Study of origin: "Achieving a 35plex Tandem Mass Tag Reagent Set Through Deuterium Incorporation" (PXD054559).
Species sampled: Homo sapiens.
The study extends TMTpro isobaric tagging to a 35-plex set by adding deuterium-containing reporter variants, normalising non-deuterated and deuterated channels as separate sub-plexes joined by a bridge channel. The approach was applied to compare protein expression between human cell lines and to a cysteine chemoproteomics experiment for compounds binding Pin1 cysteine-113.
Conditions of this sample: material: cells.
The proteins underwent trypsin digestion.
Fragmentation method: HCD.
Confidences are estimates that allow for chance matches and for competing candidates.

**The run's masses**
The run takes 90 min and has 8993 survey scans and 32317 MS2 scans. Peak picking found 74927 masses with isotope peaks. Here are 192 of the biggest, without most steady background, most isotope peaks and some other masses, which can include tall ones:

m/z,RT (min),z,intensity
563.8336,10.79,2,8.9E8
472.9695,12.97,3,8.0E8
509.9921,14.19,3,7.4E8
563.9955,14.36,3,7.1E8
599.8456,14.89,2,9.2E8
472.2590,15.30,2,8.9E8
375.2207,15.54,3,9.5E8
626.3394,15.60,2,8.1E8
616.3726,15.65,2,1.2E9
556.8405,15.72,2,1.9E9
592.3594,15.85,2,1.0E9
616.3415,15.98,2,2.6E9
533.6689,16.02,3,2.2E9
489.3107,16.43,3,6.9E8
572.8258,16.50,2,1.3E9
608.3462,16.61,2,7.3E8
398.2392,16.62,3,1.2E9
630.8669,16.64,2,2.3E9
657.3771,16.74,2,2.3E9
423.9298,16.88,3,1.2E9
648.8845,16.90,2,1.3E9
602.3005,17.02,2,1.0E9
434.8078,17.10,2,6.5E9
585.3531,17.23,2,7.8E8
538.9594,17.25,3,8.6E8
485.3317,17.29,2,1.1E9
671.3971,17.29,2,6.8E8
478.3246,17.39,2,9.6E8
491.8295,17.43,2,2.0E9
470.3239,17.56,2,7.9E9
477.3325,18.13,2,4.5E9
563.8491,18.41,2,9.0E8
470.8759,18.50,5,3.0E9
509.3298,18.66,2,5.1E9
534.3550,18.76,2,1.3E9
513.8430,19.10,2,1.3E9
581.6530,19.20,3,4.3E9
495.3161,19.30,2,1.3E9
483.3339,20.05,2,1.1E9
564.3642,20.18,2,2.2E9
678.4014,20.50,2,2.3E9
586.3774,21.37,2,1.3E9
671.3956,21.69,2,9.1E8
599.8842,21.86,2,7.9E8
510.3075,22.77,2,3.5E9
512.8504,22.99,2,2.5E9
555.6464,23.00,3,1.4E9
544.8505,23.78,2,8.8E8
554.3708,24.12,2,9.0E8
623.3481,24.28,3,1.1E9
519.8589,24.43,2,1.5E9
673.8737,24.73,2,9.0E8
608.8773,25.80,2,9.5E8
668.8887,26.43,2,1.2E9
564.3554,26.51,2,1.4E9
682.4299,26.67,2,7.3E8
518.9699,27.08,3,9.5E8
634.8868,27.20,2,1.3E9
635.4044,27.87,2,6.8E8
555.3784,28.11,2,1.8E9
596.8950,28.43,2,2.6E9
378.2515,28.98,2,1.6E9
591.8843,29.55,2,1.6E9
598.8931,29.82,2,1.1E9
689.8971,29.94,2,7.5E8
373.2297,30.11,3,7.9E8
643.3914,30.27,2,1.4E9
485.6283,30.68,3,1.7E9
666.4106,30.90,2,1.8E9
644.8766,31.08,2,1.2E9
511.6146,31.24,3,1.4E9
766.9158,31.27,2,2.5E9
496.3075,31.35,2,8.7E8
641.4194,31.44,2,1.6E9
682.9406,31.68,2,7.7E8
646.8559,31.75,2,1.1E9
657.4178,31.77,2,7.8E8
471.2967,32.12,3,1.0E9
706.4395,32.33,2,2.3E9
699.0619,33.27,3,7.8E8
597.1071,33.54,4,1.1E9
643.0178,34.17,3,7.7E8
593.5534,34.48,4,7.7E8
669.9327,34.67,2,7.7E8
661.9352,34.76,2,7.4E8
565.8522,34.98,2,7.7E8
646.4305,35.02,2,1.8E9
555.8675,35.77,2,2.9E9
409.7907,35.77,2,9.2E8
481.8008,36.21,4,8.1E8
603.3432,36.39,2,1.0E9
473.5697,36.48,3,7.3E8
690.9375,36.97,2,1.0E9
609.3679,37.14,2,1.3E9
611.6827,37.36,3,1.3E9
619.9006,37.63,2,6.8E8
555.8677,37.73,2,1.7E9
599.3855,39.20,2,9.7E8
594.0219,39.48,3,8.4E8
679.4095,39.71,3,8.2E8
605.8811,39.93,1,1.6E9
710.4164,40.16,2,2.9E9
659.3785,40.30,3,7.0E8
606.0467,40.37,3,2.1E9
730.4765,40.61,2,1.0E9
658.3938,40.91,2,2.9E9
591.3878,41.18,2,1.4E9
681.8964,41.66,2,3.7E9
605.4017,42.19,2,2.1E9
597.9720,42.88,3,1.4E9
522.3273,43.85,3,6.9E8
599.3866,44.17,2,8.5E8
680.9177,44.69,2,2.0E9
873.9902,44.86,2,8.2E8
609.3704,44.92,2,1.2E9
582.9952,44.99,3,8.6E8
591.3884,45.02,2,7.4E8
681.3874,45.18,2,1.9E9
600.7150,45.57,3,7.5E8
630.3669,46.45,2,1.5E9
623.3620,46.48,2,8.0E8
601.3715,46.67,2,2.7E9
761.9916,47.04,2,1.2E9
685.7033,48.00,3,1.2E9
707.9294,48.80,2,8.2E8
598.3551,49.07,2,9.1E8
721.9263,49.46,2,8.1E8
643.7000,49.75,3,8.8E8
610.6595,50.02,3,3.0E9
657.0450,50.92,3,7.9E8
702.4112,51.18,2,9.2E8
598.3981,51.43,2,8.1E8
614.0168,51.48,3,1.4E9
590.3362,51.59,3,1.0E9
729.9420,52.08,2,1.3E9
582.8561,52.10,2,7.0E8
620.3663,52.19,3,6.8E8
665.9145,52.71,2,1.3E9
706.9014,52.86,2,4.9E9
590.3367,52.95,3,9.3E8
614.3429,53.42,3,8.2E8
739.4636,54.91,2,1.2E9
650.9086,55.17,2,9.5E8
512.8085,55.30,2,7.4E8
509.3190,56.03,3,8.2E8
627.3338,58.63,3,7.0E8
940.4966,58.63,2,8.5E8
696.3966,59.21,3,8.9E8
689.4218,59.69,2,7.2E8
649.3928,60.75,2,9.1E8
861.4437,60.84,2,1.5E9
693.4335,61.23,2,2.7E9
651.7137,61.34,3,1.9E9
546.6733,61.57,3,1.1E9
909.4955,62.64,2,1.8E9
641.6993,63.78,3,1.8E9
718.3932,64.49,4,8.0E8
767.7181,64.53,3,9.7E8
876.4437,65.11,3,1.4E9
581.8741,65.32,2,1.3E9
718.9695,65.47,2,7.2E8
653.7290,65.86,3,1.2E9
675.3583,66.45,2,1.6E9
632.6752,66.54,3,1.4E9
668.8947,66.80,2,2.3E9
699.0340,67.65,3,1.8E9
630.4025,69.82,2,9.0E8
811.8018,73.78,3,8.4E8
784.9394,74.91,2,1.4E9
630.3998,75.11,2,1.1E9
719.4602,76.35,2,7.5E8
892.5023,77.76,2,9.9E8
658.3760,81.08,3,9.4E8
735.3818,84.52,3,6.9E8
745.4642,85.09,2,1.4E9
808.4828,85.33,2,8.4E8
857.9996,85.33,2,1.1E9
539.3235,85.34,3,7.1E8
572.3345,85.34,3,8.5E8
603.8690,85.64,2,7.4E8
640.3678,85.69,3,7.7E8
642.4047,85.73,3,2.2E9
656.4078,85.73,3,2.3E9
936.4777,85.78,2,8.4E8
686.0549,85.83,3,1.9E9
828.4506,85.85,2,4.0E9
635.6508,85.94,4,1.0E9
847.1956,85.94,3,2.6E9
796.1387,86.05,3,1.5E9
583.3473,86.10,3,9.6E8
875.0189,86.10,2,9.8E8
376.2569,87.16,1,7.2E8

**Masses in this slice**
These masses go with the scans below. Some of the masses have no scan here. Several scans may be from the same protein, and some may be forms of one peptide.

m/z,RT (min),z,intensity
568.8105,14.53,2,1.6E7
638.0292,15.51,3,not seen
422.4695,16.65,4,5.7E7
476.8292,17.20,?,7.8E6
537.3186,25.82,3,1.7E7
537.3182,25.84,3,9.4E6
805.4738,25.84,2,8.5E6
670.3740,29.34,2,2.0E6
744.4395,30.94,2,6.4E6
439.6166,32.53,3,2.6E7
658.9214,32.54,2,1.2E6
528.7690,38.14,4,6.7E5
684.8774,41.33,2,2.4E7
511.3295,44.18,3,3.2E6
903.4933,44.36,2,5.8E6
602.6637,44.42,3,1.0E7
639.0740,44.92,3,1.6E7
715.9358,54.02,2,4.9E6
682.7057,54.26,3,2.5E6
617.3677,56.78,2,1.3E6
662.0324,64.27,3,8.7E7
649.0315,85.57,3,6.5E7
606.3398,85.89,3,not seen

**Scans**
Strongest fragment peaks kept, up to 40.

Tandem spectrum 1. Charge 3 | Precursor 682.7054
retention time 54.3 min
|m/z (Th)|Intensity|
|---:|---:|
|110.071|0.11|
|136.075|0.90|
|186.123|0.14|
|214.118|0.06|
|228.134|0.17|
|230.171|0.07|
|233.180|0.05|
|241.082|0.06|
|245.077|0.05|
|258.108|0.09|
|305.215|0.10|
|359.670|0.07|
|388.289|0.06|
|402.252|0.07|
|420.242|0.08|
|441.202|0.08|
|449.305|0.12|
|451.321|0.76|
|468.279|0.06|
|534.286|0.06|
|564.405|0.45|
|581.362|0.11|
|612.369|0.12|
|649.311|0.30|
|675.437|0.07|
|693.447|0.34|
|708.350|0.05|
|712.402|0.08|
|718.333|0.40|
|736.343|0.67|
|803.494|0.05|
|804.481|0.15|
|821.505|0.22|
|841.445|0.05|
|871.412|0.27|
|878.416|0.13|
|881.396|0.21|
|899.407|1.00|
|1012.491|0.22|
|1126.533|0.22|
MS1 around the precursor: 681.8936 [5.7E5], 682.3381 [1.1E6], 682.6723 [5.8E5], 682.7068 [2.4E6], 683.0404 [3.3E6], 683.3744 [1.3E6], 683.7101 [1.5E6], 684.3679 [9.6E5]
Fragment matches: 899.407 = b5; 136.075 = imm. Y; 451.321 = y1; 736.343 = b4; 564.405 = y2; 718.333 = b4-H2O; 693.447 = y3; 649.311 = b3; 871.412 = a5; 1126.533 = b7; 821.505 = y4; 1012.491 = b6; 881.396 = b5-H2O; 228.134 = int IN; 804.481 = y4-NH3; 186.123 = int NV-CO; 305.215 = cleaved tag; 258.108 = int QE; 420.242 = b1; 675.437 = y3-H2O; 402.252 = y4-H2O++; 534.286 = b2; 214.118 = int NV; 708.350 = a4; 803.494 = y4-H2O
Top hit: [+304.2071]-DNDSYINVQEIK[+304.2071]
ID confidence: 0.99
Source protein: Probable helicase senataxin (SETX, Q7Z333)

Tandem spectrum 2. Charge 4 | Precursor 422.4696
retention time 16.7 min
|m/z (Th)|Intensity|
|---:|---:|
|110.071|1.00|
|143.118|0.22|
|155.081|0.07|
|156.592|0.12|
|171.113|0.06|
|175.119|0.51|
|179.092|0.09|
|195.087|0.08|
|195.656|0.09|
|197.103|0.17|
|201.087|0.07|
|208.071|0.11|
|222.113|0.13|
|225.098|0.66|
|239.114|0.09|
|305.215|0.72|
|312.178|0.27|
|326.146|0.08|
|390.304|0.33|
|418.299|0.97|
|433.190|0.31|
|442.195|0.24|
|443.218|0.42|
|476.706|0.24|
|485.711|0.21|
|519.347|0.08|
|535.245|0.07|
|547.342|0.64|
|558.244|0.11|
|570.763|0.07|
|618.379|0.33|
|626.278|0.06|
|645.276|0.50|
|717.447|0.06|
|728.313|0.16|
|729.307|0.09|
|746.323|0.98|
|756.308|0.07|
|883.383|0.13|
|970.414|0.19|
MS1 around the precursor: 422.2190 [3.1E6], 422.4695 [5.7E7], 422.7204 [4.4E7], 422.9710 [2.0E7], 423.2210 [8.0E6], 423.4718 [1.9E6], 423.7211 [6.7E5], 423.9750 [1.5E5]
Fragment matches: 110.071 = imm. H; 746.323 = y6; 418.299 = b1; 305.215 = cleaved tag; 225.098 = int SH; 547.342 = b2; 175.119 = y1; 645.276 = y5; 443.218 = y3; 390.304 = a1; 618.379 = b3; 433.190 = y7-H2O++; 312.178 = y2; 442.195 = y7++; 476.706 = y8-H2O++; 143.118 = int AV-CO; 485.711 = y8++; 970.414 = y8; 197.103 = int SH-CO; 728.313 = y6-H2O; 222.113 = y3++; 883.383 = y7; 156.592 = y2++; 558.244 = y4; 239.114 = int HT; 519.347 = a2; 326.146 = int SHT; 201.087 = int EA; 570.763 = y10++; 535.245 = y9++; 717.447 = b4; 171.113 = int AV; 626.278 = y11-H2O++
Top hit: [+304.2071]-LEAVSHTSDMHR
ID confidence: 0.99
Source protein: Adenylyl cyclase-associated protein 1 (CAP1, Q01518)

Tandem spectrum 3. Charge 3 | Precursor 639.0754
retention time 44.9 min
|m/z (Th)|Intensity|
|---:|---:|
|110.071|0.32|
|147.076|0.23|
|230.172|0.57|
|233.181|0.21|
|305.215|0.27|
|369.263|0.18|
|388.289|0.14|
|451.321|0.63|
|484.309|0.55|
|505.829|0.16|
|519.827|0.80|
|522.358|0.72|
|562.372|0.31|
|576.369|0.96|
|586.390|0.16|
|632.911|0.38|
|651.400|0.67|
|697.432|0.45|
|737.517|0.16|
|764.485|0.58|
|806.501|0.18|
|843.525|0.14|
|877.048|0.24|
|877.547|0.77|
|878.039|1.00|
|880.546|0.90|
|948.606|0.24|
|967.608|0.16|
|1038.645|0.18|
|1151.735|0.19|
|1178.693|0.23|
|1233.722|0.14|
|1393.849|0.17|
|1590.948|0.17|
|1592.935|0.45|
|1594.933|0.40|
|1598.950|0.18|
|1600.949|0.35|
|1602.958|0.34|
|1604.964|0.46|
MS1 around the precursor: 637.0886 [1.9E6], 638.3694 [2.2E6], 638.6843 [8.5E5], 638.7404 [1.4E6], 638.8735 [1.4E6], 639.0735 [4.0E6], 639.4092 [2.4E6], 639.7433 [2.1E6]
Fragment matches: 576.369 = b5++; 519.827 = b4++; 522.358 = y2; 651.400 = y3; 451.321 = y1; 764.485 = y4; 484.309 = b3++; 697.432 = b7++; 632.911 = b6++; 305.215 = cleaved tag; 948.606 = y6; 1178.693 = y8; 1151.735 = b5; 369.263 = b1++; 1038.645 = b4; 1393.849 = b7; 737.517 = b1; 967.608 = b3
Top hit: [+304.2071]-K[+304.2071]TEALLEAK[+304.2071]
ID confidence: 0.99
Source protein: Golgin subfamily A member 4 (GOLGA4, Q13439)

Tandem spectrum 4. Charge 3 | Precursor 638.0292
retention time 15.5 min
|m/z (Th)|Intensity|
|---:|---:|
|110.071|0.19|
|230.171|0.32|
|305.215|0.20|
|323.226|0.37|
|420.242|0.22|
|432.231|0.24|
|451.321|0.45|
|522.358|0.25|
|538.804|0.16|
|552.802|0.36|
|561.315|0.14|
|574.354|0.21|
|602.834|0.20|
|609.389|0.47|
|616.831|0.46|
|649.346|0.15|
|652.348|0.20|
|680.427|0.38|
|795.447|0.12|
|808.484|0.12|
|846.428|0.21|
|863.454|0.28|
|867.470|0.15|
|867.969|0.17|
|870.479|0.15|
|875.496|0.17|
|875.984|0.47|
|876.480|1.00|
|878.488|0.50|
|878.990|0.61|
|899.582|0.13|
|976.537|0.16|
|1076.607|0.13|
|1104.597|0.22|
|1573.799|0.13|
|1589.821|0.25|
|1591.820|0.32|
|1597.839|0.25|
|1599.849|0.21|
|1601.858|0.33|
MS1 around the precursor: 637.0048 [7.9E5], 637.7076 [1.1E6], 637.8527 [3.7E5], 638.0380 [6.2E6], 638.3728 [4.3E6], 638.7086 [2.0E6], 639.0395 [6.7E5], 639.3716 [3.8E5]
Fragment matches: 609.389 = y3; 616.831 = b8++; 451.321 = y1; 680.427 = y4; 552.802 = b7++; 863.454 = b5; 522.358 = y2; 432.231 = b5++; 1104.597 = b7; 846.428 = b5-NH3; 305.215 = cleaved tag; 652.348 = b9++; 976.537 = b6; 1076.607 = a7; 808.484 = y5
Top hit: [+304.2071]-RSEGELQQASAK[+304.2071]
ID confidence: 0.99
Source protein: Golgin subfamily A member 4 (GOLGA4, Q13439)

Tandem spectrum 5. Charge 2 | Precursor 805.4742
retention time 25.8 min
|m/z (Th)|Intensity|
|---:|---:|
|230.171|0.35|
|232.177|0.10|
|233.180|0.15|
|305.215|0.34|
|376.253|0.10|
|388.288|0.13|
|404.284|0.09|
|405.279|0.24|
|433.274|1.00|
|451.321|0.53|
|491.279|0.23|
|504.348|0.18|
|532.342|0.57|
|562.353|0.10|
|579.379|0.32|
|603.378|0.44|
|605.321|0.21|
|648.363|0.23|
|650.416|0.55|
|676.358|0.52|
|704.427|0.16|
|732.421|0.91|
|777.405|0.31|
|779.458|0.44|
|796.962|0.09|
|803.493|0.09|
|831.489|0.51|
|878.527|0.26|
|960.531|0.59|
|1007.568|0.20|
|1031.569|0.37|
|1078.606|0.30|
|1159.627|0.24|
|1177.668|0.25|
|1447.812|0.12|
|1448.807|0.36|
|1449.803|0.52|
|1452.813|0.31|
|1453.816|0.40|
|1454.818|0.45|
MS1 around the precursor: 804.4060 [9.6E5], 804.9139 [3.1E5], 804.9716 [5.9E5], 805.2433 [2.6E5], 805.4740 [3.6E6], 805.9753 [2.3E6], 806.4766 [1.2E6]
Fragment matches: 433.274 = b1; 732.421 = b4; 960.531 = b6; 532.342 = b2; 650.416 = y3; 451.321 = y1; 831.489 = b5; 779.458 = y4; 603.378 = b3; 1031.569 = b7; 305.215 = cleaved tag; 579.379 = y2; 1078.606 = y7; 878.527 = y5; 1177.668 = y8; 405.279 = a1; 1159.627 = b8; 1007.568 = y6; 504.348 = a2; 704.427 = a4; 562.353 = y2-NH3; 803.493 = a5; 796.962 = precursor-NH3++
Top hit: [+304.2071]-QVAEVEAQK[+304.2071]
ID confidence: 0.99
Source protein: Golgin subfamily A member 4 (GOLGA4, Q13439)

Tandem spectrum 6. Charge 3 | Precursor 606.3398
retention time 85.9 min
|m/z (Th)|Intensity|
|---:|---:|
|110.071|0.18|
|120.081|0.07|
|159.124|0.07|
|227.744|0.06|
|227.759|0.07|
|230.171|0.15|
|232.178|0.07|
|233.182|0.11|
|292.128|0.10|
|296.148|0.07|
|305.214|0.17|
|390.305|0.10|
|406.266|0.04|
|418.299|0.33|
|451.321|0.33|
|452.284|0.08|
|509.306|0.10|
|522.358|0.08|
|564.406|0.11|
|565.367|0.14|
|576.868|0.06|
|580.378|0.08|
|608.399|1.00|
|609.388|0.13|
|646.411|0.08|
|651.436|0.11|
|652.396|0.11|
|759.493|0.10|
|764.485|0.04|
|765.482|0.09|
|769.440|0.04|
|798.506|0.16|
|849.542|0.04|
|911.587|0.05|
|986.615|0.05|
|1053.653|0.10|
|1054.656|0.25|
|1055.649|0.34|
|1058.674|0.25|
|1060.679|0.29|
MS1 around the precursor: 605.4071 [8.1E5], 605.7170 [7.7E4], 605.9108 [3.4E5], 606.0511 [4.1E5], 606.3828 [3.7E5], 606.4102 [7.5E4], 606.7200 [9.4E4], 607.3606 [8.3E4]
Fragment matches: no assignments
Top hit: no reliable match

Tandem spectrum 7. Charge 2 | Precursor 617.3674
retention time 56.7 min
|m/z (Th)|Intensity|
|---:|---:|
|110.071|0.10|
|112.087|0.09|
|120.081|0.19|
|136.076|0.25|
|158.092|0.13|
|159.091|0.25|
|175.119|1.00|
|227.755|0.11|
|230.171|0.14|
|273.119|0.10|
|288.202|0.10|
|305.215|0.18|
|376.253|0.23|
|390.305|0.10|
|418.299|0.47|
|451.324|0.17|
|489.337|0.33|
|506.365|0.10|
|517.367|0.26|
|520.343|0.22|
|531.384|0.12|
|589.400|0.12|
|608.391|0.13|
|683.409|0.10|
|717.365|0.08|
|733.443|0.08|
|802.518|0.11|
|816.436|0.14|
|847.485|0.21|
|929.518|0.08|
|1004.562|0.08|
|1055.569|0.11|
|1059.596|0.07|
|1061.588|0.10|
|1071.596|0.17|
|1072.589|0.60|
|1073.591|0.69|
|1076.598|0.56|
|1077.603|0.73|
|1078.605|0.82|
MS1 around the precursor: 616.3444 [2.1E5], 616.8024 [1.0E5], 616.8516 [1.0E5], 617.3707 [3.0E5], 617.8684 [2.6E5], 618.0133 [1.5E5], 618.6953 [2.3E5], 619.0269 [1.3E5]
Fragment matches: 175.119 = y1; 418.299 = b1; 517.367 = b2; 159.091 = imm. W; 305.215 = cleaved tag; 816.436 = y7; 158.092 = y1-NH3; 802.518 = b4; 390.305 = a1; 273.119 = y2-NH3; 112.087 = imm. R-NH3; 717.365 = y6
Top hit: [+304.2071]-LVVWAADR
ID confidence: 0.95
Source protein: Methylcrotonoyl-CoA carboxylase subunit alpha, mitochondrial (MCCC1, Q96RQ3)

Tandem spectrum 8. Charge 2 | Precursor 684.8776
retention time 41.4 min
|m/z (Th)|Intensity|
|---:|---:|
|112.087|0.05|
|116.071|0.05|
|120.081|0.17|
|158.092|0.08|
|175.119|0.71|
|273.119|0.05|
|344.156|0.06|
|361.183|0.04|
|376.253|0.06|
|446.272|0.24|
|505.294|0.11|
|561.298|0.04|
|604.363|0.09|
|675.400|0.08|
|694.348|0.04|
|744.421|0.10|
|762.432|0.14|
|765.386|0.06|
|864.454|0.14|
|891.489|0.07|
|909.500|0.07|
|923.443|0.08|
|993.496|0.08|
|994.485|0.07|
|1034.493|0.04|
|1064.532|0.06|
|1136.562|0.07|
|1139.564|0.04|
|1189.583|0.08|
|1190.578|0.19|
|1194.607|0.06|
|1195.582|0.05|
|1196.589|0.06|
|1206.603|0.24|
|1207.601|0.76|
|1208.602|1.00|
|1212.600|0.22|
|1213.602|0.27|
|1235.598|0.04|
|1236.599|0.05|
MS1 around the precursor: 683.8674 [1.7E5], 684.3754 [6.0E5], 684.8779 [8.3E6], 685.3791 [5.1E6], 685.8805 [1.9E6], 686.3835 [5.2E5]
Fragment matches: 175.119 = y1; 120.081 = imm. F; 864.454 = y8; 762.432 = b5; 505.294 = b2; 744.421 = b5-H2O; 604.363 = b3; 158.092 = y1-NH3; 675.400 = b4; 993.496 = y9; 891.489 = b6-H2O; 909.500 = b6; 765.386 = y7; 376.253 = b1; 344.156 = y3-NH3; 273.119 = y2-NH3; 112.087 = imm. R-NH3; 361.183 = y3; 694.348 = y6
Top hit: [+304.2071]-AEVASFVADR
ID confidence: 0.99
Source protein: SAC3 domain-containing protein 1 (SAC3D1, A6NKF1)

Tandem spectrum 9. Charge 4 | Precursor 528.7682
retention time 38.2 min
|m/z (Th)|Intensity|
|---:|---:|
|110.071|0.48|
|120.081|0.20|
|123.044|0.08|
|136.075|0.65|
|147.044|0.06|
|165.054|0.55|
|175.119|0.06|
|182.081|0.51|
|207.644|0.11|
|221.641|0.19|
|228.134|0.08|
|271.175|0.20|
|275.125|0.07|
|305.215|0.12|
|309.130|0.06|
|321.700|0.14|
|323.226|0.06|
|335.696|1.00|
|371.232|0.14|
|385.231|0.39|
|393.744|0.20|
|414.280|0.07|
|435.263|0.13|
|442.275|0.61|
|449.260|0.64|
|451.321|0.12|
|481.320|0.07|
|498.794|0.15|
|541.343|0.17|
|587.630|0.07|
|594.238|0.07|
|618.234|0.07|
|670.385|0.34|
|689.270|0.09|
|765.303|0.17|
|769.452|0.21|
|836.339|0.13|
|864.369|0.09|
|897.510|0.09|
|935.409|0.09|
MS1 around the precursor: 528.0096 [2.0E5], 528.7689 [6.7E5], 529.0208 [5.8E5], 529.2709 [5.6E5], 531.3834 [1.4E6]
Fragment matches: 335.696 = b3++; 136.075 = imm. Y; 449.260 = b5++; 442.275 = b1; 182.081 = y1; 110.071 = imm. H; 385.231 = b4++; 670.385 = b3; 769.452 = b4; 271.175 = b2++; 120.081 = imm. F; 221.641 = b1++; 541.343 = b2; 498.794 = b6++; 305.215 = cleaved tag; 897.510 = b5; 228.134 = int VQ; 414.280 = a1; 587.630 = b13+++; 275.125 = int HH; 309.130 = int HGN
Top hit: [+304.2071]-HVEVQVFGDHHGNAVY
ID confidence: 0.99
Source protein: Methylcrotonoyl-CoA carboxylase subunit alpha, mitochondrial (MCCC1, Q96RQ3)

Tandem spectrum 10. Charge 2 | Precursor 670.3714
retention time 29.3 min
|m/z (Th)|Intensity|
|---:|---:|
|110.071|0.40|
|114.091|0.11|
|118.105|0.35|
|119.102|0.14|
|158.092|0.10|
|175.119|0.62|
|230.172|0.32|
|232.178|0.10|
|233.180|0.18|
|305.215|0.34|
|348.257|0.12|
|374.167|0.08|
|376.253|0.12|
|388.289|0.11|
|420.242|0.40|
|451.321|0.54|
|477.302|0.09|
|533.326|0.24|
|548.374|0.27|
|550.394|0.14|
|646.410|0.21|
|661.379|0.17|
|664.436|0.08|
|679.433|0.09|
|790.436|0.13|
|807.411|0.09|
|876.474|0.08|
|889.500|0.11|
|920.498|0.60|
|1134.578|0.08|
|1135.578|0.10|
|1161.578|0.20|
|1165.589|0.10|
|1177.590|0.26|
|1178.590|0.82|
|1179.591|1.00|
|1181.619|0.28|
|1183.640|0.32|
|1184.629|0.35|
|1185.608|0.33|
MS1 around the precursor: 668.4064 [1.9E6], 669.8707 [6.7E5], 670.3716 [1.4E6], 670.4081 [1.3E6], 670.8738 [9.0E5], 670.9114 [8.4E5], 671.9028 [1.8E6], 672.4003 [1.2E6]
Fragment matches: 175.119 = y1; 920.498 = y8; 420.242 = b1; 305.215 = cleaved tag; 533.326 = b2; 646.410 = b3; 158.092 = y1-NH3; 807.411 = y7; 374.167 = y3-NH3
Top hit: [+304.2071]-DLLTTTSER
ID confidence: 0.99
Source protein: Probable helicase senataxin (SETX, Q7Z333)

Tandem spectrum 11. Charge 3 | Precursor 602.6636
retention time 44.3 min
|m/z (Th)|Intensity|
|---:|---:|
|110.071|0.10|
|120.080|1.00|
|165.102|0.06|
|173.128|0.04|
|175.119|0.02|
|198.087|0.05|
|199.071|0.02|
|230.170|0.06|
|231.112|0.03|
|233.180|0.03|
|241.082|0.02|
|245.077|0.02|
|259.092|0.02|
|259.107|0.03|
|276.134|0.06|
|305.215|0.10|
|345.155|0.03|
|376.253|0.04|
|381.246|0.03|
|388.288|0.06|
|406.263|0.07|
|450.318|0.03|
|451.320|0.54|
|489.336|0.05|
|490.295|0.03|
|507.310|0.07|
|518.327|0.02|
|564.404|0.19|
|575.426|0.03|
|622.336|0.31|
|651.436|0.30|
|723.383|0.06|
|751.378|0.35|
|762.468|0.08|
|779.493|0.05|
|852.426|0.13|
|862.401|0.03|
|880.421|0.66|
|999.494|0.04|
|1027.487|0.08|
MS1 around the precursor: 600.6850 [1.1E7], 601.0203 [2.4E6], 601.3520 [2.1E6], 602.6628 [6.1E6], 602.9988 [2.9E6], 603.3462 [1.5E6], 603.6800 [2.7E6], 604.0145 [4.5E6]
Fragment matches: 120.080 = imm. F; 880.421 = b5; 451.320 = y1; 751.378 = b4; 622.336 = b3; 651.436 = y3; 564.404 = y2; 852.426 = a5; 305.215 = cleaved tag; 1027.487 = b6; 762.468 = y4-NH3; 406.263 = b1; 507.310 = b2; 276.134 = int FQ; 723.383 = a4; 779.493 = y4; 999.494 = a6; 381.246 = y4-H2O++; 245.077 = int DE; 241.082 = int EE-H2O; 259.092 = int EE
Top hit: [+304.2071]-TTDEEFQSLK[+304.2071]
ID confidence: 0.99
Source protein: Golgin subfamily A member 4 (GOLGA4, Q13439)

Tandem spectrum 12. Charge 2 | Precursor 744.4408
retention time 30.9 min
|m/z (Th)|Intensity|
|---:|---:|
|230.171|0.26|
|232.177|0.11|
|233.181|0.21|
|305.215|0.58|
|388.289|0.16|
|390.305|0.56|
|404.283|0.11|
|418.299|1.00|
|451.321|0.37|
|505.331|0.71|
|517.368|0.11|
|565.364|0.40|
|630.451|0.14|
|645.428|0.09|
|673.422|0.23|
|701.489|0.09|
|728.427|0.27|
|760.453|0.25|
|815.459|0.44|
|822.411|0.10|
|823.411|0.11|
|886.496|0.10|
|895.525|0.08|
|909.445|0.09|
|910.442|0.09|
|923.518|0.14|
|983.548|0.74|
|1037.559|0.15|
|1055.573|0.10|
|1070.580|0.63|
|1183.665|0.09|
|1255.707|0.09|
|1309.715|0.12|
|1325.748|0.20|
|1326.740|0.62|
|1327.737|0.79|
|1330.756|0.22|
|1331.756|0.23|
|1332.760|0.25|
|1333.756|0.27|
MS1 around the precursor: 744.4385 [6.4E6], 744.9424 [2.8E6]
Fragment matches: 418.299 = b1; 983.548 = y6; 505.331 = b2; 1070.580 = y7; 305.215 = cleaved tag; 390.305 = a1; 815.459 = y4; 565.364 = y2; 451.321 = y1; 728.427 = y3; 760.453 = b5; 673.422 = b4; 1037.559 = b7; 923.518 = b6; 886.496 = y5; 645.428 = a4; 895.525 = a6
Top hit: [+304.2071]-ISPASYNK[+304.2071]
ID confidence: 0.99
Source protein: Probable helicase senataxin (SETX, Q7Z333)

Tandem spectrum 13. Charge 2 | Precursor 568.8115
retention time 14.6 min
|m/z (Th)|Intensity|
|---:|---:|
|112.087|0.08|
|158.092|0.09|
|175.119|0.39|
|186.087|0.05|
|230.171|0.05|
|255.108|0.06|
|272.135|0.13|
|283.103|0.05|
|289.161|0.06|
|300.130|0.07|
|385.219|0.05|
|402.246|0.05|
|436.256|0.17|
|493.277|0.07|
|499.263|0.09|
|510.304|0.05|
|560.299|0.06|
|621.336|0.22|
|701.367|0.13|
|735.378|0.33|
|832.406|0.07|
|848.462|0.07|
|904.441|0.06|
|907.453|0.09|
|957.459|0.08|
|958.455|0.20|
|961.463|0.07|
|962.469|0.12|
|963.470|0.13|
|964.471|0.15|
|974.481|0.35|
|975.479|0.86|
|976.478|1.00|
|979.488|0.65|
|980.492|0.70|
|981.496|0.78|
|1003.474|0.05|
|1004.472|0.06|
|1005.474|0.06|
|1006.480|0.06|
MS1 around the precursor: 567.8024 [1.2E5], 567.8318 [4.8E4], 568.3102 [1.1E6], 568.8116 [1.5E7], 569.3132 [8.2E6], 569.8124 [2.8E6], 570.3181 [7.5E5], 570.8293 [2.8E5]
Fragment matches: 175.119 = y1; 735.378 = b4; 621.336 = b3; 436.256 = b1; 272.135 = y2-NH3; 701.367 = y6; 158.092 = y1-NH3; 499.263 = y4-NH3; 112.087 = imm. R-NH3; 493.277 = b2; 300.130 = int GQN; 848.462 = b5; 289.161 = y2; 560.299 = precursor-NH3++; 385.219 = y3-NH3; 402.246 = y3
Top hit: [+304.2071]-MGQNLNR
ID confidence: 0.99
Source protein: Scaffold protein ILK (ILK, Q13418)

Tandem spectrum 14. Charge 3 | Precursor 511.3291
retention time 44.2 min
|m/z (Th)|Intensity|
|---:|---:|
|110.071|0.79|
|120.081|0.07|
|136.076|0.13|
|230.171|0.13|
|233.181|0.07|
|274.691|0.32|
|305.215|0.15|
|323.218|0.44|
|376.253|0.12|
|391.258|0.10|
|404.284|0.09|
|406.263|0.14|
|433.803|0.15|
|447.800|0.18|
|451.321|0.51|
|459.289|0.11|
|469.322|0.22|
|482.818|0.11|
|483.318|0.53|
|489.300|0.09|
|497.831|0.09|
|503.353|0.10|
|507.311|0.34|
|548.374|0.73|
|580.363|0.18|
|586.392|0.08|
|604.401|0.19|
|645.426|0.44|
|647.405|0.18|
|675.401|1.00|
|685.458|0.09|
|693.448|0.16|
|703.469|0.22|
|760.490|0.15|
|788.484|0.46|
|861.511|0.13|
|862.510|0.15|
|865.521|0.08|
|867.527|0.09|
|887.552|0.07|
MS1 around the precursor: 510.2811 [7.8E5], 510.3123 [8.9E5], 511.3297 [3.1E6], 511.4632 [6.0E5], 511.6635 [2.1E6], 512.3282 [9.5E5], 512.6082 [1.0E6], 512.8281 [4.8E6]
Fragment matches: 675.401 = b4; 548.374 = y2; 451.321 = y1; 788.484 = b5; 323.218 = y3++; 645.426 = y3; 507.311 = b2; 274.691 = y2++; 647.405 = a4; 305.215 = cleaved tag; 760.490 = a5; 406.263 = b1; 489.300 = b2-H2O; 887.552 = b6
Top hit: [+304.2071]-TTPAIVPPK[+304.2071]
ID confidence: 0.99
Source protein: Probable helicase senataxin (SETX, Q7Z333)

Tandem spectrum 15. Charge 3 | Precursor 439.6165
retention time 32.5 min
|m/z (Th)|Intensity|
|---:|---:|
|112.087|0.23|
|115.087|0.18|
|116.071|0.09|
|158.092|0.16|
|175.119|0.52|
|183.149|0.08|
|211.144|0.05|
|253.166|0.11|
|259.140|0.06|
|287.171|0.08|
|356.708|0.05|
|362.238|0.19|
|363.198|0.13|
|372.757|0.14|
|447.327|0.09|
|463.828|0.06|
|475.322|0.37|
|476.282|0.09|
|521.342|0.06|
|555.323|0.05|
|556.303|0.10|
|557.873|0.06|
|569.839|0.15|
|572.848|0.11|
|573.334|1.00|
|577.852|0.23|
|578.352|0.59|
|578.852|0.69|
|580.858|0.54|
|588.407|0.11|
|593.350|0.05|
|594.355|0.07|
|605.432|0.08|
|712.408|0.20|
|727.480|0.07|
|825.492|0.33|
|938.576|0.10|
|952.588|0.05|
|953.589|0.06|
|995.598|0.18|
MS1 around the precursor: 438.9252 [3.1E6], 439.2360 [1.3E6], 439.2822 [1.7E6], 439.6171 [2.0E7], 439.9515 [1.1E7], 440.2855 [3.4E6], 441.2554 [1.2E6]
Fragment matches: 573.334 = y5; 175.119 = y1; 475.322 = b2; 825.492 = y7-NH3; 112.087 = imm. R-NH3; 712.408 = y6-NH3; 362.238 = b1; 158.092 = y1-NH3; 372.757 = b4++; 363.198 = y3; 588.407 = b3; 938.576 = y8-NH3; 556.303 = y5-NH3; 447.327 = a2; 476.282 = y4; 183.149 = int PL-CO; 287.171 = y5++; 727.480 = b4-NH3; 259.140 = y2-NH3; 521.342 = b7++; 356.708 = y6-NH3++; 555.323 = y5-H2O; 211.144 = int PL
Top hit: [+304.2071]-GILRPLSTR
ID confidence: 0.99
Source protein: Nucleolar complex protein 2 homolog (NOC2L, Q9Y3T9)

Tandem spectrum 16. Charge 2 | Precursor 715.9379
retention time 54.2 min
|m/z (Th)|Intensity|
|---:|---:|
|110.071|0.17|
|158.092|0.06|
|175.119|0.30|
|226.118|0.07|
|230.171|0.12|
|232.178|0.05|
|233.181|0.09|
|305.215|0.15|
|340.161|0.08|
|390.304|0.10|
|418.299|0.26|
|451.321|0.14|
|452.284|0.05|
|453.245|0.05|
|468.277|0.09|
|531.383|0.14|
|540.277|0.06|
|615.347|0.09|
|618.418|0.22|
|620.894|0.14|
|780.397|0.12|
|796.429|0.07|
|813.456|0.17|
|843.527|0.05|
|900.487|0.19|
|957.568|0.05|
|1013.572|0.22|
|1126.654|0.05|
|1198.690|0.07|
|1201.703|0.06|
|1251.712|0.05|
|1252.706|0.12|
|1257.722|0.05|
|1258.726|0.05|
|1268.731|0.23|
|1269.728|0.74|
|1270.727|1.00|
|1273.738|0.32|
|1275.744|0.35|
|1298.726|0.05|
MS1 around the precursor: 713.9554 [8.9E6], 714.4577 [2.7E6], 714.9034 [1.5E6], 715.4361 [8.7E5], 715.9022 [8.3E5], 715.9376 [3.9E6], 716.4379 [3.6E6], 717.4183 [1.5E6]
Fragment matches: 175.119 = y1; 418.299 = b1; 1013.572 = y9; 618.418 = b3; 900.487 = y8; 813.456 = y7; 305.215 = cleaved tag; 531.383 = b2; 390.304 = a1; 340.161 = int PQN; 796.429 = y7-NH3; 540.277 = int PQNLS; 158.092 = y1-NH3; 957.568 = b6; 453.245 = int PQNL; 843.527 = b5
Top hit: [+304.2071]-LISPQNLSVR
ID confidence: 0.99
Source protein: Probable helicase senataxin (SETX, Q7Z333)

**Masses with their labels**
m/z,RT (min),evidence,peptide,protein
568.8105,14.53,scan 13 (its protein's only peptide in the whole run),[+304.2071]-MGQNLNR,ILK (rests on one peptide)
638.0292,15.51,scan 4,[+304.2071]-RSEGELQQASAK[+304.2071],GOLGA4
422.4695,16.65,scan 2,[+304.2071]-LEAVSHTSDMHR,CAP1
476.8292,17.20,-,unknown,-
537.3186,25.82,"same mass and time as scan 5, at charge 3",[+304.2071]-QVAEVEAQK[+304.2071],GOLGA4
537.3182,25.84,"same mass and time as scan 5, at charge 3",[+304.2071]-QVAEVEAQK[+304.2071],GOLGA4
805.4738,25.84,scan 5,[+304.2071]-QVAEVEAQK[+304.2071],GOLGA4
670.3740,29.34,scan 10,[+304.2071]-DLLTTTSER,SETX
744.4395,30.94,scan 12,[+304.2071]-ISPASYNK[+304.2071],SETX
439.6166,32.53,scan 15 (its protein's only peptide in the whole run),[+304.2071]-GILRPLSTR,NOC2L (rests on one peptide)
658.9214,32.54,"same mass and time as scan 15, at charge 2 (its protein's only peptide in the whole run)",[+304.2071]-GILRPLSTR,NOC2L (rests on one peptide)
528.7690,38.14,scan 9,[+304.2071]-HVEVQVFGDHHGNAVY,MCCC1
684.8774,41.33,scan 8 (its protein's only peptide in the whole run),[+304.2071]-AEVASFVADR,SAC3D1 (rests on one peptide)
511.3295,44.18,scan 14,[+304.2071]-TTPAIVPPK[+304.2071],SETX
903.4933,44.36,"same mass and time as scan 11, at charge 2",[+304.2071]-TTDEEFQSLK[+304.2071],GOLGA4
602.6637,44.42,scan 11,[+304.2071]-TTDEEFQSLK[+304.2071],GOLGA4
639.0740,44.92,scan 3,[+304.2071]-K[+304.2071]TEALLEAK[+304.2071],GOLGA4
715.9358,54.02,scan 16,[+304.2071]-LISPQNLSVR,SETX
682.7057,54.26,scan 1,[+304.2071]-DNDSYINVQEIK[+304.2071],SETX
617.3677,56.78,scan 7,[+304.2071]-LVVWAADR,MCCC1
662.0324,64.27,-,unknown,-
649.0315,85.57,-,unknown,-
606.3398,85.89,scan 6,unknown,-

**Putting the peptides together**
- Scans 1, 10, 12, 14 and 16: 5 peptides of Probable helicase senataxin (SETX, Q7Z333). These scans cover residues 614-621, 1264-1272, 1328-1337, 1918-1926 and 2310-2321 of its 2677 residues.
- Scans 3, 4, 5 and 11: 4 peptides of Golgin subfamily A member 4 (GOLGA4, Q13439). These scans cover residues 788-799, 841-849, 1180-1189 and 1223-1231 of its 2230 residues.
- Scans 7 and 9: 2 peptides of Methylcrotonoyl-CoA carboxylase subunit alpha, mitochondrial (MCCC1, Q96RQ3). These scans cover residues 255-270 and 437-444 of its 725 residues.